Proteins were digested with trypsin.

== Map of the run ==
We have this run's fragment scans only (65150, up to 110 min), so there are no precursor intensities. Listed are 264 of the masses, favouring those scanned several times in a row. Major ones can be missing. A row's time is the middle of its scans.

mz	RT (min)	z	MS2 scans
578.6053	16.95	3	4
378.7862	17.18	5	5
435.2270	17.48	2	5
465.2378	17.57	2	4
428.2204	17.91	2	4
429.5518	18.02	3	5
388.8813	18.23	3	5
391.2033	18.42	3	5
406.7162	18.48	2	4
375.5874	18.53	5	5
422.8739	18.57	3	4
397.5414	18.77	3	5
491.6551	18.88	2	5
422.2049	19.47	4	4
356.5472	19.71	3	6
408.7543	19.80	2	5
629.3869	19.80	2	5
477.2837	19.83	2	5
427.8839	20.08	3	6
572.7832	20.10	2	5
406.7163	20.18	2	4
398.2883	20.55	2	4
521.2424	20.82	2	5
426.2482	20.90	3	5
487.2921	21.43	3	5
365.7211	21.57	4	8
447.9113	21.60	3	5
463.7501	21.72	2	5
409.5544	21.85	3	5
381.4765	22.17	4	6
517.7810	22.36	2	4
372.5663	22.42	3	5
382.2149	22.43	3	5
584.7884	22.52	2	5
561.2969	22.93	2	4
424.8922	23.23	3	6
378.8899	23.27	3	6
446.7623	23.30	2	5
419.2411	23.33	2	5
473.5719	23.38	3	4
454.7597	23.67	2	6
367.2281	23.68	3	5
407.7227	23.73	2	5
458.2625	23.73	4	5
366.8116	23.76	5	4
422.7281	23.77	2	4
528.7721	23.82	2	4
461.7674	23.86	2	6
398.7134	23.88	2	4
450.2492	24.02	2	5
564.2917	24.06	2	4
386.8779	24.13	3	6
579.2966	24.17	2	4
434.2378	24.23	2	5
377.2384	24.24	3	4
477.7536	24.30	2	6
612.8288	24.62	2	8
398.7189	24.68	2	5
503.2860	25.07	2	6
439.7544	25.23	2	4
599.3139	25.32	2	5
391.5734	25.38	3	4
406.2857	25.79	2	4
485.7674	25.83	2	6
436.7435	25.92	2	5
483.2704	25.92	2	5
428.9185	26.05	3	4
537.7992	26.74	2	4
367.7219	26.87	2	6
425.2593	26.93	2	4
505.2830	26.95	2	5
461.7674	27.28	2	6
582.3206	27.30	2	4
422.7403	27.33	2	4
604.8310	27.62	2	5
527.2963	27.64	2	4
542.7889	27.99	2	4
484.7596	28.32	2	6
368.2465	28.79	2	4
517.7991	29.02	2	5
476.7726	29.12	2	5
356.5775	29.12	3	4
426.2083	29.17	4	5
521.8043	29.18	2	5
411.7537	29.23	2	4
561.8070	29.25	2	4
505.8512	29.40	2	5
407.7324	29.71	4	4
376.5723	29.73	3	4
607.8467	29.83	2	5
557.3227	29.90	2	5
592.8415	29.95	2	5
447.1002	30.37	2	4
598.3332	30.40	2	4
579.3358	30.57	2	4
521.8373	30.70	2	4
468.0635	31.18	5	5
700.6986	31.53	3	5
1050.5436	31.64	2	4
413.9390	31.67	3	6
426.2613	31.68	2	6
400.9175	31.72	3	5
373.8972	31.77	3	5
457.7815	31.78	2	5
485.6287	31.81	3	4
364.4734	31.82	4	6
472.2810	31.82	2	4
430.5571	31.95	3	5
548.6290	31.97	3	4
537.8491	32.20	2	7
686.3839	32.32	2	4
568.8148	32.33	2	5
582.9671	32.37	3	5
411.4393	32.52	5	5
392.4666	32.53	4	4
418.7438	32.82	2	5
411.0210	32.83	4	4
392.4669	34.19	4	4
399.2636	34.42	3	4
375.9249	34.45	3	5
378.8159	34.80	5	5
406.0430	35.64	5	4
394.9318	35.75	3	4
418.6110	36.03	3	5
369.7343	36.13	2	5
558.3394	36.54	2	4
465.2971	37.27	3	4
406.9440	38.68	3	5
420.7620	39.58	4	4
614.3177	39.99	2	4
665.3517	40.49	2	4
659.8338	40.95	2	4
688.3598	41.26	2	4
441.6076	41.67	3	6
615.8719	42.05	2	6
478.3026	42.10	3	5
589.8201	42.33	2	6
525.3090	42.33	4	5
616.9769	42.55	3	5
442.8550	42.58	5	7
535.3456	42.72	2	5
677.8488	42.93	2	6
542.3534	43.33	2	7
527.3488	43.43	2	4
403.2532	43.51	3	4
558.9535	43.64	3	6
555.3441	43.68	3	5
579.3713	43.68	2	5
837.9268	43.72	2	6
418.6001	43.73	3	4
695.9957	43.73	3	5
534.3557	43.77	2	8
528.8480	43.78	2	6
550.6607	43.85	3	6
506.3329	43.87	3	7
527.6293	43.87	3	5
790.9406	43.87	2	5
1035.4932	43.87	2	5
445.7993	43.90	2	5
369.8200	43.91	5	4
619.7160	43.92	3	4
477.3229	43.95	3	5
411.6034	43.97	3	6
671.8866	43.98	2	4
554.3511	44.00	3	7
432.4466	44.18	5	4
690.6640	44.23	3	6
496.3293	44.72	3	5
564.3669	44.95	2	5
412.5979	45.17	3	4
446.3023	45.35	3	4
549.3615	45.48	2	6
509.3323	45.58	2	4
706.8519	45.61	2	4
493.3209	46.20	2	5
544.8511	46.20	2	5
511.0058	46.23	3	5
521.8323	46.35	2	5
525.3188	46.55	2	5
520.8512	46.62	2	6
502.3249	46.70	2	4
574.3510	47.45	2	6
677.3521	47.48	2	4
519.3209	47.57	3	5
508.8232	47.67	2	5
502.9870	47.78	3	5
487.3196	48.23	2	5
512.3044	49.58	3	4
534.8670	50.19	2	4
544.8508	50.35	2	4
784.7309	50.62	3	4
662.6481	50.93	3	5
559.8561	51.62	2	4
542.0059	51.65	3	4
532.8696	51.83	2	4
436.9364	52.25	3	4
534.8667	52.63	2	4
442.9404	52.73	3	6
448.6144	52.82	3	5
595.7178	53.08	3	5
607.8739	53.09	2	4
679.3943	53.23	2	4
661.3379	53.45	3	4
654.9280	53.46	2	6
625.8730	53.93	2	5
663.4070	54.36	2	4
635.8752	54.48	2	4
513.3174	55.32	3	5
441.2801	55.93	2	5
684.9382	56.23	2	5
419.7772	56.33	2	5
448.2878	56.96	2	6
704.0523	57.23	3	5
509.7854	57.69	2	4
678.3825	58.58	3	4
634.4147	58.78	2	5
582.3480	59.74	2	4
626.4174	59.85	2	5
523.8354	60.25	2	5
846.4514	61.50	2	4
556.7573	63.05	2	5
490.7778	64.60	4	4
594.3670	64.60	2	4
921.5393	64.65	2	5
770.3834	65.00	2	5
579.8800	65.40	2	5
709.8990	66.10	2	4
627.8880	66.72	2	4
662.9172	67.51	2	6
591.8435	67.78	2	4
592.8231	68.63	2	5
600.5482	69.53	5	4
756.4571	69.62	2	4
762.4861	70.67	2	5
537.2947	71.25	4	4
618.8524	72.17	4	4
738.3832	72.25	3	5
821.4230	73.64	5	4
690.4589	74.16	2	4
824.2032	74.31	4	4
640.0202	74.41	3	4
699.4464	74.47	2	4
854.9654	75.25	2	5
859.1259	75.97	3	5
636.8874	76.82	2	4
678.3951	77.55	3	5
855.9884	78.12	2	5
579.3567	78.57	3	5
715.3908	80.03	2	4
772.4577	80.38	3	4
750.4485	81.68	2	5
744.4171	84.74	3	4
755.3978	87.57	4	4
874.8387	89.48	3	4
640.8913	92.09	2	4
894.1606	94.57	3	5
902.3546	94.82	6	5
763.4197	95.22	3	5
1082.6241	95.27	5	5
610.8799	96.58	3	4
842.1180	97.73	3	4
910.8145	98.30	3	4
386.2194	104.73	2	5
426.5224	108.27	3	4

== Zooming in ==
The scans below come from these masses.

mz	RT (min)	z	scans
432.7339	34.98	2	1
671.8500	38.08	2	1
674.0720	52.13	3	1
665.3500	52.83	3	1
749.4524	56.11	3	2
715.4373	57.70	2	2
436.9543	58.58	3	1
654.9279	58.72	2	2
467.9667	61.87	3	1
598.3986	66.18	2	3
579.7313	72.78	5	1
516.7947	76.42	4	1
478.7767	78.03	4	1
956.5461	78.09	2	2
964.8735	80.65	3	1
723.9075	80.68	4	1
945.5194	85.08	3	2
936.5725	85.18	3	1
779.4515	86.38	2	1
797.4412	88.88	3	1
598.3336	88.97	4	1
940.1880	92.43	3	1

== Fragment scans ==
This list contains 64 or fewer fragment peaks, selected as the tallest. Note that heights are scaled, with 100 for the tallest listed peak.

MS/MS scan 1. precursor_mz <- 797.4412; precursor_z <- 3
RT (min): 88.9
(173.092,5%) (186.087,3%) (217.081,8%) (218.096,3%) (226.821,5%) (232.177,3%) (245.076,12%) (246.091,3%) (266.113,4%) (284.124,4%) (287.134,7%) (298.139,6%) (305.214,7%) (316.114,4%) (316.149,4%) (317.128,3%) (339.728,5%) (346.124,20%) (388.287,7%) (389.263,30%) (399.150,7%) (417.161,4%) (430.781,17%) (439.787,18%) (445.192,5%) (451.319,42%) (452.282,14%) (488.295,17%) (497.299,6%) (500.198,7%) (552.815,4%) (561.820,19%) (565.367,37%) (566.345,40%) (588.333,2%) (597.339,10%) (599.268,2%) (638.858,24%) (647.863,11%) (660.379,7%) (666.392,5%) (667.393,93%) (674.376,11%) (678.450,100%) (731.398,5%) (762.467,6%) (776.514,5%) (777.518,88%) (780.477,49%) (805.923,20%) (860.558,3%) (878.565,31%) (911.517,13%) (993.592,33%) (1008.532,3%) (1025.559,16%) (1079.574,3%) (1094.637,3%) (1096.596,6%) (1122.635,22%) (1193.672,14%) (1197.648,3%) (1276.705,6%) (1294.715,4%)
What it could be:
1. (tmtpro)-FLIVTDEATANMLTDK(tmtpro): 99%
Explained peaks: 678.450 -> b(3); 667.393 -> y(3); 777.518 -> b(4); 780.477 -> y(4); 451.319 -> y(1); 566.345 -> y(2); 565.367 -> b(2); 993.592 -> b(6); 878.565 -> b(5); 1122.635 -> b(7); 346.124 -> int TDE; 1025.559 -> y(6); 1193.672 -> b(8); 452.282 -> b(1); 911.517 -> y(5); 245.076 -> int DE; 217.081 -> int TD; 305.214 -> tag ion; 287.134 -> int TAN; 1276.705 -> b(9)-H2O; 1096.596 -> y(7); 762.467 -> y(4)-H2O; 298.139 -> int VTD-H2O; 445.192 -> int VTDE; 173.092 -> int AT; 316.114 -> int DEA; 1294.715 -> b(9); 417.161 -> int TDEA; 316.149 -> int VTD; 186.087 -> int AN; 1008.532 -> y(6)-NH3; 246.091 -> int NM; 317.128 -> int ANM; 218.096 -> int NM-CO; 860.558 -> b(5)-H2O; 1094.637 -> a(7); 1197.648 -> y(8); 1079.574 -> y(7)-NH3

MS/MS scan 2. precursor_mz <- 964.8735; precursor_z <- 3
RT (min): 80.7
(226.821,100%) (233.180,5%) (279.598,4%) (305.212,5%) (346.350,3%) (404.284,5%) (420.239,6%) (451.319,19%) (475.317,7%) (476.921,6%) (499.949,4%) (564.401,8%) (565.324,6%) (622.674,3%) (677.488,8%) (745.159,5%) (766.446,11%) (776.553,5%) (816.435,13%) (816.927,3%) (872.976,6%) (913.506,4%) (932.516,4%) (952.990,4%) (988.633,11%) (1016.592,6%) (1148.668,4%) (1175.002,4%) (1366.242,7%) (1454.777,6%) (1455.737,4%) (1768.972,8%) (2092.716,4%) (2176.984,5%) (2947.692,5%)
What it could be:
1. (tmtpro)-DYNK(tmtpro)PGNSFIC(cam)PDVLIK(tmtpro): 99%
Explained peaks: 451.319 -> y(1); 816.435 -> b(9)++; 988.633 -> y(6); 564.401 -> y(2); 677.488 -> y(3); 565.324 -> b(4)++; 872.976 -> b(10)++; 420.239 -> b(1); 776.553 -> y(4); 305.212 -> tag ion; 1148.668 -> y(7); 952.990 -> b(11)++
Probably mixed in: (tmtpro)-VAPTTELFPMSK(tmtpro), charge 2, m/z 965.05; its peaks: 475.317 -> b(2); 766.446 -> y(4); 913.506 -> y(5); 1016.592 -> b(7); 1454.777 -> y(10)

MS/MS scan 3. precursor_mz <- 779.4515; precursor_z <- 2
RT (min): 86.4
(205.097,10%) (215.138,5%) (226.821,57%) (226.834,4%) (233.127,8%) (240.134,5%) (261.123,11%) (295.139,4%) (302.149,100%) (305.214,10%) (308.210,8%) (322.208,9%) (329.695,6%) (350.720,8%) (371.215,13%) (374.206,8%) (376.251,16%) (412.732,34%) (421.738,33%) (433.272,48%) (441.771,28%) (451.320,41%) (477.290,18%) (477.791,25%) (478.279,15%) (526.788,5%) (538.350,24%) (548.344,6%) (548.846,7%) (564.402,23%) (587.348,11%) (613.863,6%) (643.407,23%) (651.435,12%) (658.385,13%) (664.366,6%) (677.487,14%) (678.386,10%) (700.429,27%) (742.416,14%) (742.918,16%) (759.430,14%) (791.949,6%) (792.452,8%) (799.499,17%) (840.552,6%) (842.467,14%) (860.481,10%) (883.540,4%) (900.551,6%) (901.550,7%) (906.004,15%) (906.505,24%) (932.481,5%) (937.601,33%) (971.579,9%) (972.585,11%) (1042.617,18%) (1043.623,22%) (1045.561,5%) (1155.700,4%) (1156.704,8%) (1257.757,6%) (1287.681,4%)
What it could be:
1. (tmtpro)-QPIGVTAAITPW: 99%
Explained peaks: 302.149 -> y(2); 433.272 -> b(1); 700.429 -> b(4); 643.407 -> b(3); 1043.623 -> b(8) isotope; 1042.617 -> b(8); 799.499 -> b(5); 972.585 -> b(7) isotope; 305.214 -> tag ion; 205.097 -> y(1); 971.579 -> b(7); 901.550 -> b(6) isotope; 900.551 -> b(6); 1155.700 -> b(9)

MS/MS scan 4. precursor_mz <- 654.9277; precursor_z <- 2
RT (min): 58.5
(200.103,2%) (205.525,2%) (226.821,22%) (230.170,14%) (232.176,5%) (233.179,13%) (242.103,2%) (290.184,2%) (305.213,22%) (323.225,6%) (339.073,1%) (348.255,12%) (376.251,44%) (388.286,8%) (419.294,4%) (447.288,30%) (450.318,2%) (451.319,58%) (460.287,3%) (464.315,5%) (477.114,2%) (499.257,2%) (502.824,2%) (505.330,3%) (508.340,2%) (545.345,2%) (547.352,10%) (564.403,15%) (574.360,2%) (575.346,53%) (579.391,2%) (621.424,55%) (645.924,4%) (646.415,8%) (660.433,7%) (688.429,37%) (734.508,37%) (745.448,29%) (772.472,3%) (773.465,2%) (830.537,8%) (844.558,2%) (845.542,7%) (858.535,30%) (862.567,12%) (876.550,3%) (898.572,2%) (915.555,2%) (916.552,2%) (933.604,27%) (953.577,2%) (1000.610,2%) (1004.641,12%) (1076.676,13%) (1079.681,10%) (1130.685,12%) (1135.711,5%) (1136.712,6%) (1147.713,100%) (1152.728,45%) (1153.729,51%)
What it could be:
1. (tmtpro)-AAQLGLK(tmtpro): 50%
2. (tmtpro)-AAQIGLK(tmtpro): 50%
Leucine and isoleucine cannot be told apart here.
Explained peaks (best match): 451.319 -> y(1); 621.424 -> y(3); 575.346 -> b(3); 376.251 -> b(1); 734.508 -> y(4); 688.429 -> b(4); 447.288 -> b(2); 858.535 -> b(6); 745.448 -> b(5); 933.604 -> y(6); 305.213 -> tag ion; 564.403 -> y(2); 862.567 -> y(5); 348.255 -> a(1); 547.352 -> a(3); 830.537 -> a(6); 646.415 -> precursor-NH3++; 660.433 -> a(4); 845.542 -> y(5)-NH3; 645.924 -> precursor-H2O++; 419.294 -> a(2); 200.103 -> int AQ

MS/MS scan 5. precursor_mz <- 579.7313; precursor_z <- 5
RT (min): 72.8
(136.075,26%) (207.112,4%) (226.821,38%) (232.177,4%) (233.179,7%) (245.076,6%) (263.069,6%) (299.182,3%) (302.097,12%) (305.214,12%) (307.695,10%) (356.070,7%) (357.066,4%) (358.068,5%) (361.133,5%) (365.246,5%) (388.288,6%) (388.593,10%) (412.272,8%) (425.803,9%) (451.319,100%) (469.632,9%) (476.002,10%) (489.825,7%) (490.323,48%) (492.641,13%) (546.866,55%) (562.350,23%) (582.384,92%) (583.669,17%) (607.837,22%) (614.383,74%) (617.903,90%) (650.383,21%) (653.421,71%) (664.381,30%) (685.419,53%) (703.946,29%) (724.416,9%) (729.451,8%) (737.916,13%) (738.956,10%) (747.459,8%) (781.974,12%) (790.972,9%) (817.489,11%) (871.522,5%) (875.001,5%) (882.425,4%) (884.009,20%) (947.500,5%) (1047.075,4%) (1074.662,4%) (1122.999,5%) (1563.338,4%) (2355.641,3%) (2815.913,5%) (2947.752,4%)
What it could be:
1. (tmtpro)-LK(tmtpro)ELAAATSSADEGASVAYK(tmtpro): 99%
Explained peaks: 451.319 -> y(1); 582.384 -> b(5)++; 617.903 -> b(6)++; 614.383 -> y(2); 653.421 -> b(7)++; 546.866 -> b(4)++; 685.419 -> y(3); 490.323 -> b(3)++; 703.946 -> b(8)++; 136.075 -> immonium Y; 562.350 -> int K(tmtpro)E; 884.009 -> b(12)++; 305.214 -> tag ion; 302.097 -> int DEG; 781.974 -> b(10)-H2O++; 817.489 -> b(11)-H2O++; 307.695 -> y(2)++; 790.972 -> b(10)++; 425.803 -> b(2)++; 724.416 -> precursor++++; 747.459 -> b(9)++; 245.076 -> int DE; 871.522 -> y(5); 361.133 -> int SSAD; 875.001 -> b(12)-H2O++; 1047.075 -> b(16)-H2O++; 299.182 -> y(2)-NH3++

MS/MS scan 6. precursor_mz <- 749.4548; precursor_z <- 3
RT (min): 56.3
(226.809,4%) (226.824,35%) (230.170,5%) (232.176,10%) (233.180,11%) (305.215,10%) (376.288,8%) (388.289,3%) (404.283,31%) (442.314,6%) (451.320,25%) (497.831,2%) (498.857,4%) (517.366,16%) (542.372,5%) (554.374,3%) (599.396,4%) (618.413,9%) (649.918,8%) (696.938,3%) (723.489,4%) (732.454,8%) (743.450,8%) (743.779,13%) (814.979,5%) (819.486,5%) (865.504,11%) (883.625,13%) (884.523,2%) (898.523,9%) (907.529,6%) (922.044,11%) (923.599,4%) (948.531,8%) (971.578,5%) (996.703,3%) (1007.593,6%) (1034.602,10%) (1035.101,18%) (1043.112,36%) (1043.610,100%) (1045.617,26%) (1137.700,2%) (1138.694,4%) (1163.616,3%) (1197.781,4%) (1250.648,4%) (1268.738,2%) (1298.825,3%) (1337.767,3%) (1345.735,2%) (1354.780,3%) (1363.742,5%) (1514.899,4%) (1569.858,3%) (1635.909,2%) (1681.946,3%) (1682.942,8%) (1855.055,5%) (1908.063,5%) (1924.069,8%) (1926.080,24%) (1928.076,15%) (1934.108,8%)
What it could be:
1. (tmtpro)-VLTNSETNSIK(tmtpro)K(tmtpro): 99%
Explained peaks: 404.283 -> b(1); 451.320 -> y(1); 517.366 -> b(2); 743.779 -> precursor-NH3+++; 883.625 -> y(2); 922.044 -> y(11)++; 865.504 -> y(10)++; 305.215 -> tag ion; 618.413 -> b(3); 898.523 -> b(11)++; 649.918 -> y(6)++; 732.454 -> b(4); 948.531 -> b(6); 743.450 -> precursor-H2O+++; 376.288 -> a(1); 442.314 -> y(2)++; 814.979 -> y(9)++; 1363.742 -> b(10); 819.486 -> b(5); 542.372 -> y(4)++; 1250.648 -> b(9); 599.396 -> y(5)++; 1514.899 -> y(8); 1197.781 -> y(5); 498.857 -> y(3)++; 1298.825 -> y(6); 1163.616 -> b(8); 996.703 -> y(3); 1345.735 -> b(10)-H2O

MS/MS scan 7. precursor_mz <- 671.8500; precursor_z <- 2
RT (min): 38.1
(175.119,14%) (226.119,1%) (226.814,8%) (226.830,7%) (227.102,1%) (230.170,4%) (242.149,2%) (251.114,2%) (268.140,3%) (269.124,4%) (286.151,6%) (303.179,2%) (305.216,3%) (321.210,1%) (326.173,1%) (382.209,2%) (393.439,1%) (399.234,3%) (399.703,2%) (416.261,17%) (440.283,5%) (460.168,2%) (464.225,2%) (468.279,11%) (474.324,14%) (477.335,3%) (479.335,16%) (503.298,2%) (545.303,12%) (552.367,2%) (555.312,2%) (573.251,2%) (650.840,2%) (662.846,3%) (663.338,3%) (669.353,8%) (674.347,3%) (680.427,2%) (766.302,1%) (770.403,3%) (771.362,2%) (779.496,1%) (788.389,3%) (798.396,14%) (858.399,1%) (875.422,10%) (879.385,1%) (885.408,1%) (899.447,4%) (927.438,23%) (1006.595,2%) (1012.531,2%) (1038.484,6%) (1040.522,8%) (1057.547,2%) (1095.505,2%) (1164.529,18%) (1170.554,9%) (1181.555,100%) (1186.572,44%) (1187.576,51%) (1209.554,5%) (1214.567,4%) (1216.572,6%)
What it could be:
1. (tmtpro)-YSNEELQR: 99%
Explained peaks: 927.438 -> b(5); 416.261 -> y(3); 175.119 -> y(1); 798.396 -> b(4); 545.303 -> y(4); 468.279 -> b(1); 875.422 -> y(7); 669.353 -> b(3); 1040.522 -> b(6); 286.151 -> y(2)-NH3; 440.283 -> a(1); 899.447 -> a(5); 305.216 -> tag ion; 662.846 -> precursor-H2O++; 663.338 -> precursor-NH3++; 770.403 -> a(4); 399.234 -> y(3)-NH3; 674.347 -> y(5); 788.389 -> y(6); 555.312 -> b(2); 460.168 -> int SNEE; 303.179 -> y(2); 771.362 -> y(6)-NH3; 1012.531 -> a(6); 858.399 -> y(7)-NH3

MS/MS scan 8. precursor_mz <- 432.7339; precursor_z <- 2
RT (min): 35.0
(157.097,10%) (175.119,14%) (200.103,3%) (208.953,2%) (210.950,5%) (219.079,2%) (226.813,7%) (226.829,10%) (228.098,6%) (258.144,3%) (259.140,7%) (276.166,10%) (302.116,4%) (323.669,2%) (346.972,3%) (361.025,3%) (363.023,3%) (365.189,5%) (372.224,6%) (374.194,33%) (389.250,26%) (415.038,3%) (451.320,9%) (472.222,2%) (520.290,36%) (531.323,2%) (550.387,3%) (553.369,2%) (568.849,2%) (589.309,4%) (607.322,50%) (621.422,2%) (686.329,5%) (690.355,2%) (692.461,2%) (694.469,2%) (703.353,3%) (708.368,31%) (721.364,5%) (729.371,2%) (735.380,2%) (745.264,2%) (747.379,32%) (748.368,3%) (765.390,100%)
What it could be:
1. VGTSMLTR: 99%
Explained peaks: 765.390 -> y(7); 607.322 -> y(5); 520.290 -> y(4); 374.194 -> y(7)-H2O++; 747.379 -> y(7)-H2O; 708.368 -> y(6); 389.250 -> y(3); 175.119 -> y(1); 276.166 -> y(2); 157.097 -> b(2); 259.140 -> y(2)-NH3; 372.224 -> y(3)-NH3; 258.144 -> b(3); 748.368 -> y(7)-NH3; 219.079 -> int SM

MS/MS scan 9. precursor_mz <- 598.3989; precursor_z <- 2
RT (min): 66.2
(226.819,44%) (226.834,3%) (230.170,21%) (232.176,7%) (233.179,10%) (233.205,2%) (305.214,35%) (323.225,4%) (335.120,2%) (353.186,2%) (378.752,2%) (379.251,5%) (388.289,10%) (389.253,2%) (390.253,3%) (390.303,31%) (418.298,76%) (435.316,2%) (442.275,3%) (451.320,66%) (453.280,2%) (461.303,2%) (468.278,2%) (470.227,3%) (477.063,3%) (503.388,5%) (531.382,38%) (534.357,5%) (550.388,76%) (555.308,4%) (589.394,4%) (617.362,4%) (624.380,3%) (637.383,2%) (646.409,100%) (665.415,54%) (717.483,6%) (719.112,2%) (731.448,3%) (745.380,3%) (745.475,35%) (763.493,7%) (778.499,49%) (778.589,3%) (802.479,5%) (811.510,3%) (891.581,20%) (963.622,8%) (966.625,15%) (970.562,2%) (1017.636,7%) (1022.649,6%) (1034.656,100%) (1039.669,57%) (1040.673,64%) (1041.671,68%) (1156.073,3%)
What it could be: unidentified

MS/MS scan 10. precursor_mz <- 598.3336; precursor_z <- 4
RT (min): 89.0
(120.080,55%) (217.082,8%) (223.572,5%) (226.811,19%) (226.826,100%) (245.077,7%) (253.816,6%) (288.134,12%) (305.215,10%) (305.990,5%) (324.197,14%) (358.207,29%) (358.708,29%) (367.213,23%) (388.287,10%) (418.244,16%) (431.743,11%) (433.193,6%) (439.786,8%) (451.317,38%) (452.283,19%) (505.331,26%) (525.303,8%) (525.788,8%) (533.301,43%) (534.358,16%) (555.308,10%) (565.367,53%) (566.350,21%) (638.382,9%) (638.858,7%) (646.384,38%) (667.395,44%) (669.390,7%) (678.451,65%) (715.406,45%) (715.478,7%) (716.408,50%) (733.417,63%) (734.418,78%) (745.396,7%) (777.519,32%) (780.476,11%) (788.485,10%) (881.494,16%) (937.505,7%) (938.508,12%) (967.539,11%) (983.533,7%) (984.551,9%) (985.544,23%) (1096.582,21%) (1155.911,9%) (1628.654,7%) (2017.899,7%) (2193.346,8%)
The same neutral mass as scan 1, at another charge and at about the same time. Shared peaks include scan 1's b(1), b(2), b(3), b(4), y(1), y(2), y(3) and y(4).
What it could be:
1. (tmtpro)-FLIVTDEATANMLTDK(tmtpro): 99%
Explained peaks: 678.451 -> b(3); 120.080 -> immonium F; 565.367 -> b(2); 667.395 -> y(3); 451.317 -> y(1); 777.519 -> b(4); 566.350 -> y(2); 452.283 -> b(1); 780.476 -> y(4); 305.215 -> tag ion

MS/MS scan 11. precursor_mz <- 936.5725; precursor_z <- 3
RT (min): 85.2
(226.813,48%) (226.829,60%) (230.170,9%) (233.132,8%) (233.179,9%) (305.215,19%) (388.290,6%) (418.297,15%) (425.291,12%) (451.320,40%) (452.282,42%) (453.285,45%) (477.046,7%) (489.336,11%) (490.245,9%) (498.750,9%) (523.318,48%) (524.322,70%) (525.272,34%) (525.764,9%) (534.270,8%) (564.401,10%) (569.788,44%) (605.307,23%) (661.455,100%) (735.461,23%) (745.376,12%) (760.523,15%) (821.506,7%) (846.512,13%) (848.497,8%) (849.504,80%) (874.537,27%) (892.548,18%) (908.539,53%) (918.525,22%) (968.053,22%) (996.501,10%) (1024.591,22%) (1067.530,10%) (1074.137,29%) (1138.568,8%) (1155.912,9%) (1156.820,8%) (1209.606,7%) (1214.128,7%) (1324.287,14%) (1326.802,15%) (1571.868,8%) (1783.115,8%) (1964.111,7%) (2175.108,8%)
What it could be:
1. (tmtpro)-LALTNLEAK(tmtpro)EENLVPLK(tmtpro): 95%
Explained peaks: 661.455 -> y(3); 451.320 -> y(1); 1074.137 -> b(14)++; 968.053 -> b(12)++; 1024.591 -> b(13)++; 305.215 -> tag ion; 760.523 -> y(4); 418.297 -> b(1); 846.512 -> b(10)++; 489.336 -> b(2); 564.401 -> y(2)

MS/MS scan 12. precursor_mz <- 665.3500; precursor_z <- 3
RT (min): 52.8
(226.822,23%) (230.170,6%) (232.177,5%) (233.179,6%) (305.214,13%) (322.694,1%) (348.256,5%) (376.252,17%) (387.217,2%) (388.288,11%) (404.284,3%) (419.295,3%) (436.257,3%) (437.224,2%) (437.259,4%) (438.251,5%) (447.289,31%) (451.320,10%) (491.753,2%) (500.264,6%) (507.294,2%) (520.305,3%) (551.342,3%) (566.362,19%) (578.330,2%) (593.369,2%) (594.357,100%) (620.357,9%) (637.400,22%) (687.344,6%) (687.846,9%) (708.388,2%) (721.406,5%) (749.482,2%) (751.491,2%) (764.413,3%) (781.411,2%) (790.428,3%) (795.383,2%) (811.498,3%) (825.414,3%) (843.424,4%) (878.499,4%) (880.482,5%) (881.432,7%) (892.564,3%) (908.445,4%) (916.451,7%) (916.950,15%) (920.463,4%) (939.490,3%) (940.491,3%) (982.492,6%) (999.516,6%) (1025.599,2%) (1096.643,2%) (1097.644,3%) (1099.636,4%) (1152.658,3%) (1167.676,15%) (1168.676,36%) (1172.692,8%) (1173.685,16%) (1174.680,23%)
What it could be:
1. (tmtpro)-VTDTC(cam)IPEEEAIRR selected as M+1: 90%
Explained peaks: 305.214 -> tag ion; 620.357 -> b(3); 687.846 -> y(11)++ isotope; 881.432 -> b(5); 999.516 -> y(8); 982.492 -> y(8)-NH3; 687.344 -> y(11)++; 500.264 -> y(8)++; 721.406 -> b(4); 404.284 -> b(1); 387.217 -> y(6)++; 491.753 -> y(8)-NH3++; 795.383 -> y(13)++; 322.694 -> y(5)++

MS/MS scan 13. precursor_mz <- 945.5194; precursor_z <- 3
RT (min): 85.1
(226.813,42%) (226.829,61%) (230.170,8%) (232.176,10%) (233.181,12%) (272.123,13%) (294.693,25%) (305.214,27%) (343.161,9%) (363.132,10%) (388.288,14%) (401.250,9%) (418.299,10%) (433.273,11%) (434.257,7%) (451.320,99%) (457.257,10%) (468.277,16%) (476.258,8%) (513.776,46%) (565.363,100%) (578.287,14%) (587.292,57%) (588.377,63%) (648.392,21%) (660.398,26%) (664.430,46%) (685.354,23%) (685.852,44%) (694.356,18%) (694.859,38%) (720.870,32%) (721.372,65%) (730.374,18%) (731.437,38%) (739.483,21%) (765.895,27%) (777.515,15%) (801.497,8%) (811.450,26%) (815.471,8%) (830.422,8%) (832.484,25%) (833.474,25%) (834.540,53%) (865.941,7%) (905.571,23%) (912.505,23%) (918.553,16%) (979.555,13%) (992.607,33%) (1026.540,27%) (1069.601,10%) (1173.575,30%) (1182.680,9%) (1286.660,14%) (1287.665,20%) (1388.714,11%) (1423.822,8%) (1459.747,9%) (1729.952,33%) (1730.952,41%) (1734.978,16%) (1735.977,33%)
What it could be:
1. (tmtpro)-ELTYTGGM(ox)ITAAEALSAGLVNK(tmtpro): 99%
Explained peaks: 565.363 -> y(2); 451.320 -> y(1); 834.540 -> y(5); 664.430 -> y(3); 992.607 -> y(7); 1173.575 -> b(8); 1026.540 -> b(7); 305.214 -> tag ion; 811.450 -> b(4); 912.505 -> b(5); 905.571 -> y(6); 648.392 -> b(3); 1287.665 -> b(9) isotope; 777.515 -> y(4); 1286.660 -> b(9); 272.123 -> int AAE; 363.132 -> int TGGM(ox); 343.161 -> int AAEA; 434.257 -> b(1)

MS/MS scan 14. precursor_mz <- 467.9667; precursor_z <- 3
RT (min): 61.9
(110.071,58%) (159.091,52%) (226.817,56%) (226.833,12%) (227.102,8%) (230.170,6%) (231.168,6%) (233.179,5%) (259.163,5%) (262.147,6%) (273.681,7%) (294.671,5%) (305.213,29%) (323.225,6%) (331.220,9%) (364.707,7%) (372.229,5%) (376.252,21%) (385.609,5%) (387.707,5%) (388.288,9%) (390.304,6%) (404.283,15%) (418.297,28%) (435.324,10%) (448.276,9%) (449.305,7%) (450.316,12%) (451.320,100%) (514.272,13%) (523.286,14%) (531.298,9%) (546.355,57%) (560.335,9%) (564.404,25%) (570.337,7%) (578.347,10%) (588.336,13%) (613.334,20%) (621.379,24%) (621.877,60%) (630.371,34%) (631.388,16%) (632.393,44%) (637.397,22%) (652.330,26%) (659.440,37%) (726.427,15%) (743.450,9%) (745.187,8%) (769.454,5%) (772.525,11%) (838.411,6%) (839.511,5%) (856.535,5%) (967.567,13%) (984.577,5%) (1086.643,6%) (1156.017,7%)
What it could be:
1. (tmtpro)-LQIIVAERR: 99%
Explained peaks: 546.355 -> b(2); 659.440 -> b(3); 630.371 -> y(5); 305.213 -> tag ion; 418.297 -> b(1); 613.334 -> y(5)-NH3; 726.427 -> y(6)-NH3; 967.567 -> y(8)-NH3; 514.272 -> y(4)-NH3; 772.525 -> b(4); 531.298 -> y(4); 743.450 -> y(6); 331.220 -> y(2); 390.304 -> a(1); 856.535 -> y(7); 839.511 -> y(7)-NH3; 372.229 -> y(6)++

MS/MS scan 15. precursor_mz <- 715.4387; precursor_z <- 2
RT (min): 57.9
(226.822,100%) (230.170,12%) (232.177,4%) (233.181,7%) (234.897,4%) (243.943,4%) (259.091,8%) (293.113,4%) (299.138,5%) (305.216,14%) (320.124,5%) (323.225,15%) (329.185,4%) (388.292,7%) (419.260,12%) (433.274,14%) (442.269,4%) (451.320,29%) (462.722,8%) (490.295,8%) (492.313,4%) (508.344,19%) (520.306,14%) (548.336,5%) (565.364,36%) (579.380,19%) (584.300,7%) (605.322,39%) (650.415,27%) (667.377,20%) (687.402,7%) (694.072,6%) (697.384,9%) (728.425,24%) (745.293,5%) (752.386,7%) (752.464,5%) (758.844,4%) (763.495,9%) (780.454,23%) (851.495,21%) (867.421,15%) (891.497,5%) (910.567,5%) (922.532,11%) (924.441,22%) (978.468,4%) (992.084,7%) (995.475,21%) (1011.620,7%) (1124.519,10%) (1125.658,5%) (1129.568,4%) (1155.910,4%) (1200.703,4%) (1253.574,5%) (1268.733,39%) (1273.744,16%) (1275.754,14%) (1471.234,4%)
What it could be:
1. (tmtpro)-NTFIAAGK(tmtpro): 99%
Explained peaks: 451.320 -> y(1); 650.415 -> y(4); 780.454 -> b(4); 851.495 -> b(5); 667.377 -> b(3); 579.380 -> y(3); 508.344 -> y(2); 520.306 -> b(2); 305.216 -> tag ion; 419.260 -> b(1); 922.532 -> b(6); 763.495 -> y(5); 1011.620 -> y(7); 910.567 -> y(6); 752.464 -> a(4); 492.313 -> a(2)

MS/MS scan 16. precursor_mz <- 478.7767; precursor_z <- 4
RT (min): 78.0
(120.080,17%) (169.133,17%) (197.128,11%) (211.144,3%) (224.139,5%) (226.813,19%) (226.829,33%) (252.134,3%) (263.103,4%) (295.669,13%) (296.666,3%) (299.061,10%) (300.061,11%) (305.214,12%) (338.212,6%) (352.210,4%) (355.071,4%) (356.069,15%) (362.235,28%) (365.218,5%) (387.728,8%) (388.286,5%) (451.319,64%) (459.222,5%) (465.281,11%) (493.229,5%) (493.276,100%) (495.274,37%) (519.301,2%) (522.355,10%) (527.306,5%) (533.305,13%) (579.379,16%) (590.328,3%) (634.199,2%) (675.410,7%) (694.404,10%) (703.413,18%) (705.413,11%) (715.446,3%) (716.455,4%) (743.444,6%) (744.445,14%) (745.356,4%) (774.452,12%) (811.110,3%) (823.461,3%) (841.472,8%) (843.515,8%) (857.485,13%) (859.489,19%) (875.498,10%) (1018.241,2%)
What it could be:
1. (tmtpro)-GMPIATPVFDGAK(tmtpro): 99%
Explained peaks: 493.276 -> b(2); 451.319 -> y(1); 362.235 -> b(1); 703.413 -> b(4); 169.133 -> int PV-CO; 120.080 -> immonium F; 579.379 -> y(3); 857.485 -> b(6)-H2O; 305.214 -> tag ion; 774.452 -> b(5); 465.281 -> a(2); 197.128 -> int PV; 522.355 -> y(2); 875.498 -> b(6); 694.404 -> y(4); 841.472 -> y(5); 459.222 -> int PVFD; 263.103 -> int FD; 211.144 -> int PI; 590.328 -> b(3); 823.461 -> y(5)-H2O; 519.301 -> y(7)++

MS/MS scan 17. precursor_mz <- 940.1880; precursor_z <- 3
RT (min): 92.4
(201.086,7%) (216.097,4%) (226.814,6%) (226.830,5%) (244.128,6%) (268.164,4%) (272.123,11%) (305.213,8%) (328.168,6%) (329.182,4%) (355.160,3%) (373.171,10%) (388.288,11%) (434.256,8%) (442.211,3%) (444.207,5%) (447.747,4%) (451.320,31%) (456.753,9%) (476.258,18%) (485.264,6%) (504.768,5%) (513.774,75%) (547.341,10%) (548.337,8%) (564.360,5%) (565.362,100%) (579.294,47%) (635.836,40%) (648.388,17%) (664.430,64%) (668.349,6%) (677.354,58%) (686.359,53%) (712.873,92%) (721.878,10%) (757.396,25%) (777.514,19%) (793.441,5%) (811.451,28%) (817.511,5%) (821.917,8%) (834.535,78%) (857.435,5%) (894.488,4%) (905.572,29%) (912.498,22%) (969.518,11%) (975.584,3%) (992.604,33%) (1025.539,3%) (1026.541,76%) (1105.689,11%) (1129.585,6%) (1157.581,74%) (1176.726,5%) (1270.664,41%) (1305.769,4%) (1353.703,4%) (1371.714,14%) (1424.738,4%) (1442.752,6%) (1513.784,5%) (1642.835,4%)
Relative to scan 13, this peptide measures about 15.99 Da lighter. The peaks in common include that scan's b(7), y(1), y(2), y(3), y(4), y(5), y(6) and y(7). Shifted by that mass: scan 13's b(8) to 1157.581, b(9) to 1270.664.
What it could be:
1. (tmtpro)-ELTYTGGMITAAEALSAGLVNK(tmtpro): 99%
Explained peaks: 565.362 -> y(2); 834.535 -> y(5); 1026.541 -> b(7); 1157.581 -> b(8); 664.430 -> y(3); 1270.664 -> b(9); 992.604 -> y(7); 451.320 -> y(1); 905.572 -> y(6); 811.451 -> b(4); 912.498 -> b(5); 777.514 -> y(4); 648.388 -> b(3); 1371.714 -> b(10); 969.518 -> b(6); 272.123 -> int AAE; 1105.689 -> y(8); 547.341 -> b(2); 373.171 -> int TAAE; 548.337 -> y(2)-NH3; 434.256 -> b(1); 305.213 -> tag ion; 201.086 -> int AE; 1129.585 -> a(8); 1442.752 -> b(11); 244.128 -> int TAA; 817.511 -> y(5)-NH3; 1513.784 -> b(12); 793.441 -> b(4)-H2O; 1176.726 -> y(9); 216.097 -> int TGG; 1424.738 -> b(11)-H2O; 894.488 -> b(5)-H2O; 1642.835 -> b(13); 329.182 -> int LSAG; 1305.769 -> y(10); 1353.703 -> b(10)-H2O; 975.584 -> y(7)-NH3

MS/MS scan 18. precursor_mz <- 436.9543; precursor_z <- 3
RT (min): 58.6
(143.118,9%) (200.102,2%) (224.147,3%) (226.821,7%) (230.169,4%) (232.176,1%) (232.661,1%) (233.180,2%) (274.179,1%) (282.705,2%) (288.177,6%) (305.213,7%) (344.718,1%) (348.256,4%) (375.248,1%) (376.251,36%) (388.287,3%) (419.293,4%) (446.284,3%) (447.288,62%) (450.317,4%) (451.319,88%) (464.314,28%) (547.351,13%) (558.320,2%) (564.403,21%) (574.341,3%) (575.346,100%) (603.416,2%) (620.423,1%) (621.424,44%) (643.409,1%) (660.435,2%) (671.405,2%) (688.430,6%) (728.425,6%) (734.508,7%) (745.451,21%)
What it could be:
1. (tmtpro)-AAQLGLK(tmtpro): 50%
2. (tmtpro)-AAQIGLK(tmtpro): 50%
Leucine and isoleucine cannot be told apart here.
Explained peaks (best match): 575.346 -> b(3); 451.319 -> y(1); 447.288 -> b(2); 621.424 -> y(3); 376.251 -> b(1); 745.451 -> b(5); 564.403 -> y(2); 547.351 -> a(3); 734.508 -> y(4); 305.213 -> tag ion; 688.430 -> b(4); 728.425 -> b(5)-NH3; 348.256 -> a(1); 419.293 -> a(2); 282.705 -> y(2)++; 558.320 -> b(3)-NH3; 660.435 -> a(4); 200.102 -> int AQ; 603.416 -> y(3)-H2O; 671.405 -> b(4)-NH3

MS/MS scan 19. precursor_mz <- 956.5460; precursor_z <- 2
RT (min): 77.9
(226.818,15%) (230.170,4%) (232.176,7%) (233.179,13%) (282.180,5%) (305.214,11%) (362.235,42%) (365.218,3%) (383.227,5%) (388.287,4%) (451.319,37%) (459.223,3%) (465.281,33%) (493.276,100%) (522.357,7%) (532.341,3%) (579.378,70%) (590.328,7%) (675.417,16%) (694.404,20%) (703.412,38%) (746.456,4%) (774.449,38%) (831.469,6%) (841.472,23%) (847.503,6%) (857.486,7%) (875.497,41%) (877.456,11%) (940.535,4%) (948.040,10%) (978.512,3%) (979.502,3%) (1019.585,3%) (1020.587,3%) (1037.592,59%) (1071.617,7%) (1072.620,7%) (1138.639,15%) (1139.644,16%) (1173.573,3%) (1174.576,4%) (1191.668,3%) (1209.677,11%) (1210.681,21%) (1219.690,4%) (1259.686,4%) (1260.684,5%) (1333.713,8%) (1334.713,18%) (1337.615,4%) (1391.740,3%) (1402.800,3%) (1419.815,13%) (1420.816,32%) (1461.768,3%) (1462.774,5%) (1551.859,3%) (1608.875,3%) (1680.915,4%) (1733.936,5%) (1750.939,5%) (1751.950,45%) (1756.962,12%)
The same neutral mass as scan 16, at another charge and at about the same time. Recurring here: scan 16's b(4), b(5), b(6), y(1), y(2), y(3), y(4) and y(5).
What it could be:
1. (tmtpro)-GMPIATPVFDGAK(tmtpro): 99%
Explained peaks: 493.276 -> b(2); 579.378 -> y(3); 1037.592 -> y(7); 362.235 -> b(1); 875.497 -> b(6); 774.449 -> b(5); 703.412 -> b(4); 451.319 -> y(1); 465.281 -> a(2); 841.472 -> y(5); 694.404 -> y(4); 1139.644 -> y(8) isotope; 675.417 -> a(4); 1138.639 -> y(8); 1419.815 -> y(11); 1209.677 -> y(9); 305.214 -> tag ion; 948.040 -> precursor-NH3++; 1333.713 -> b(10); 1072.620 -> b(8) isotope; 522.357 -> y(2); 590.328 -> b(3); 1071.617 -> b(8); 857.486 -> b(6)-H2O; 847.503 -> a(6); 282.180 -> int PIA; 383.227 -> int PIAT; 940.535 -> y(6); 746.456 -> a(5); 1020.587 -> y(7)-H2O isotope; 1019.585 -> y(7)-H2O; 459.223 -> int PVFD; 1191.668 -> y(9)-H2O; 1461.768 -> b(12); 1402.800 -> y(11)-NH3

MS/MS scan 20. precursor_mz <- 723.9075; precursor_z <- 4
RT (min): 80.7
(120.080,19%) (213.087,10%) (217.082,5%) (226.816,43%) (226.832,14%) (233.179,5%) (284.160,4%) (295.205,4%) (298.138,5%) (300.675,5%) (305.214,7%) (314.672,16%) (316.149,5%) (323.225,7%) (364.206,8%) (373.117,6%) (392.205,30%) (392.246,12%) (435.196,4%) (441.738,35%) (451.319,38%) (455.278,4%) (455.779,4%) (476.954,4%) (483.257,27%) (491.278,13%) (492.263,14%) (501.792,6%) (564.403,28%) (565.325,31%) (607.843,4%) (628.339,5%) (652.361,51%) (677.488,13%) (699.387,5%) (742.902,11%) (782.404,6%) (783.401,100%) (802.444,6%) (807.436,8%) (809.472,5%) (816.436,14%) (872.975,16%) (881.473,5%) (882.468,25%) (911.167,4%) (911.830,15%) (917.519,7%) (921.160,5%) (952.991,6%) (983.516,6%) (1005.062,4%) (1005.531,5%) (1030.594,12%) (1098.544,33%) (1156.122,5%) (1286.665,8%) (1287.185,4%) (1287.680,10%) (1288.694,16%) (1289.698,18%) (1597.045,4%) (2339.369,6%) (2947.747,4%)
Same neutral mass as scan 2, in a different charge state and at about the same time. The peaks in common include that scan's b(4)++, b(9)++, b(10)++, b(11)++, y(1), y(2) and y(3).
What it could be:
1. (tmtpro)-DYNK(tmtpro)PGNSFIC(cam)PDVLIK(tmtpro): 99%
Explained peaks: 451.319 -> y(1); 565.325 -> b(4)++; 564.403 -> y(2); 120.080 -> immonium F; 872.975 -> b(10)++; 816.436 -> b(9)++; 677.488 -> y(3); 392.246 -> a(1); 742.902 -> b(8)++; 807.436 -> b(9)-H2O++; 305.214 -> tag ion; 373.117 -> int C(cam)PD; 952.991 -> b(11)++; 699.387 -> b(7)++

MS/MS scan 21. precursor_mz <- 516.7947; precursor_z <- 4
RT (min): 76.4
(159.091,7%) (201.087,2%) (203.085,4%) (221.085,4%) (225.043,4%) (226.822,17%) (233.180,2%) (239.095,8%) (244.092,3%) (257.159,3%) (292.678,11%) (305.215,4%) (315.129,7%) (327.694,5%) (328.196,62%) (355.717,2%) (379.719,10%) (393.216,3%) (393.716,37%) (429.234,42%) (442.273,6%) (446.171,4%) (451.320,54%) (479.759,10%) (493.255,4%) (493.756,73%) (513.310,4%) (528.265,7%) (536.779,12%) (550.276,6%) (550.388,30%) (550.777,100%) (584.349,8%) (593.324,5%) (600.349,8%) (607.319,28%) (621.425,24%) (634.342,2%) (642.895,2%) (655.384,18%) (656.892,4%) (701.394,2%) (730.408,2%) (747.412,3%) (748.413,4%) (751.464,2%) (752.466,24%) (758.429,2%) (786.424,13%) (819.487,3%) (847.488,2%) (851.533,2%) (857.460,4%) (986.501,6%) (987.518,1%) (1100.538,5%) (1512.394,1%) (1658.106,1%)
What it could be:
1. (tmtpro)-HAAAMAENIVMAVK(tmtpro): 99%
Explained peaks: 550.777 -> b(8)++; 493.756 -> b(7)++; 328.196 -> b(4)++; 451.320 -> y(1); 429.234 -> b(6)++; 393.716 -> b(5)++; 550.388 -> y(2); 607.319 -> b(9)++; 752.466 -> y(4); 621.425 -> y(3); 655.384 -> b(4); 786.424 -> b(5); 292.678 -> b(3)++; 584.349 -> b(3); 315.129 -> int AEN; 986.501 -> b(7); 442.273 -> b(1); 1100.538 -> b(8); 203.085 -> int AM; 857.460 -> b(6); 513.310 -> b(2); 305.215 -> tag ion; 446.171 -> int MAEN; 244.092 -> int EN; 257.159 -> b(2)++; 201.087 -> int AE; 851.533 -> y(5); 758.429 -> a(5)

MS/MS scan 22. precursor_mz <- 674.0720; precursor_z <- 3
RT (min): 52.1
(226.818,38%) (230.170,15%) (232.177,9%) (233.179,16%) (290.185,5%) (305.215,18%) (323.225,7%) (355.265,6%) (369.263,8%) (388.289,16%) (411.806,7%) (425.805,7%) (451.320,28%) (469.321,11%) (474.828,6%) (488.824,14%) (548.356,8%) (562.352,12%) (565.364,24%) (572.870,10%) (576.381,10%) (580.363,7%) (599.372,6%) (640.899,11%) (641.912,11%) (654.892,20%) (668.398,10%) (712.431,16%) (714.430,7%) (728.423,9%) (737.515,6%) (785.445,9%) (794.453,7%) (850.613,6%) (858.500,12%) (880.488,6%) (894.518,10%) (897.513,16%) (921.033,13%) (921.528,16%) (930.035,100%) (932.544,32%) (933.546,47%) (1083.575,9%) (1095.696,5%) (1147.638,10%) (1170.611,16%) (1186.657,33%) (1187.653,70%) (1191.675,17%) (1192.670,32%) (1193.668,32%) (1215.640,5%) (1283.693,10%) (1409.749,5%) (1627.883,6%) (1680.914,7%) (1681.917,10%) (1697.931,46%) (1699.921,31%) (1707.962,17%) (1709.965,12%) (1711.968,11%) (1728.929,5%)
What it could be:
1. (tmtpro)-K(tmtpro)LSGEGQFNK(tmtpro): 99%
Explained peaks: 451.320 -> y(1); 565.364 -> y(2); 654.892 -> b(7)++; 305.215 -> tag ion; 897.513 -> y(5); 1170.611 -> y(8); 712.431 -> y(3); 488.824 -> b(4)-H2O++; 562.352 -> b(5)++; 469.321 -> b(3)++; 668.398 -> precursor-NH3+++; 1283.693 -> y(9); 728.423 -> b(8)++; 785.445 -> b(9)++; 1083.575 -> y(7); 369.263 -> b(1)++; 425.805 -> b(2)++; 737.515 -> b(1); 880.488 -> y(5)-NH3

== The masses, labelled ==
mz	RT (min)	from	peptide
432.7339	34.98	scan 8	VGTSMLTR
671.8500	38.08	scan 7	(tmtpro)-YSNEELQR
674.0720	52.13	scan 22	(tmtpro)-K(tmtpro)LSGEGQFNK(tmtpro)
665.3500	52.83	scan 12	(tmtpro)-VTDTC(cam)IPEEEAIRR selected as M+1
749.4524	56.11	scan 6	(tmtpro)-VLTNSETNSIK(tmtpro)K(tmtpro)
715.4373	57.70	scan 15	(tmtpro)-NTFIAAGK(tmtpro)
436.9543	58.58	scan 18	(tmtpro)-AAQLGLK(tmtpro) (I or L uncertain)
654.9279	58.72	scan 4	(tmtpro)-AAQLGLK(tmtpro) (I or L uncertain)
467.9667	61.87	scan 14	(tmtpro)-LQIIVAERR
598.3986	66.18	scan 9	unassigned
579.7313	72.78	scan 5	(tmtpro)-LK(tmtpro)ELAAATSSADEGASVAYK(tmtpro)
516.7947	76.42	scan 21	(tmtpro)-HAAAMAENIVMAVK(tmtpro)
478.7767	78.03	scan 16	(tmtpro)-GMPIATPVFDGAK(tmtpro)
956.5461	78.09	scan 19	(tmtpro)-GMPIATPVFDGAK(tmtpro)
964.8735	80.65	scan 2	(tmtpro)-DYNK(tmtpro)PGNSFIC(cam)PDVLIK(tmtpro)
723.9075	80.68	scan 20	(tmtpro)-DYNK(tmtpro)PGNSFIC(cam)PDVLIK(tmtpro)
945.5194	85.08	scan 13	(tmtpro)-ELTYTGGM(ox)ITAAEALSAGLVNK(tmtpro)
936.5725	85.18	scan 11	(tmtpro)-LALTNLEAK(tmtpro)EENLVPLK(tmtpro)
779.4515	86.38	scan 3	(tmtpro)-QPIGVTAAITPW
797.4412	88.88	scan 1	(tmtpro)-FLIVTDEATANMLTDK(tmtpro)
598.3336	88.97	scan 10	(tmtpro)-FLIVTDEATANMLTDK(tmtpro)
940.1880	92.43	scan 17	(tmtpro)-ELTYTGGMITAAEALSAGLVNK(tmtpro)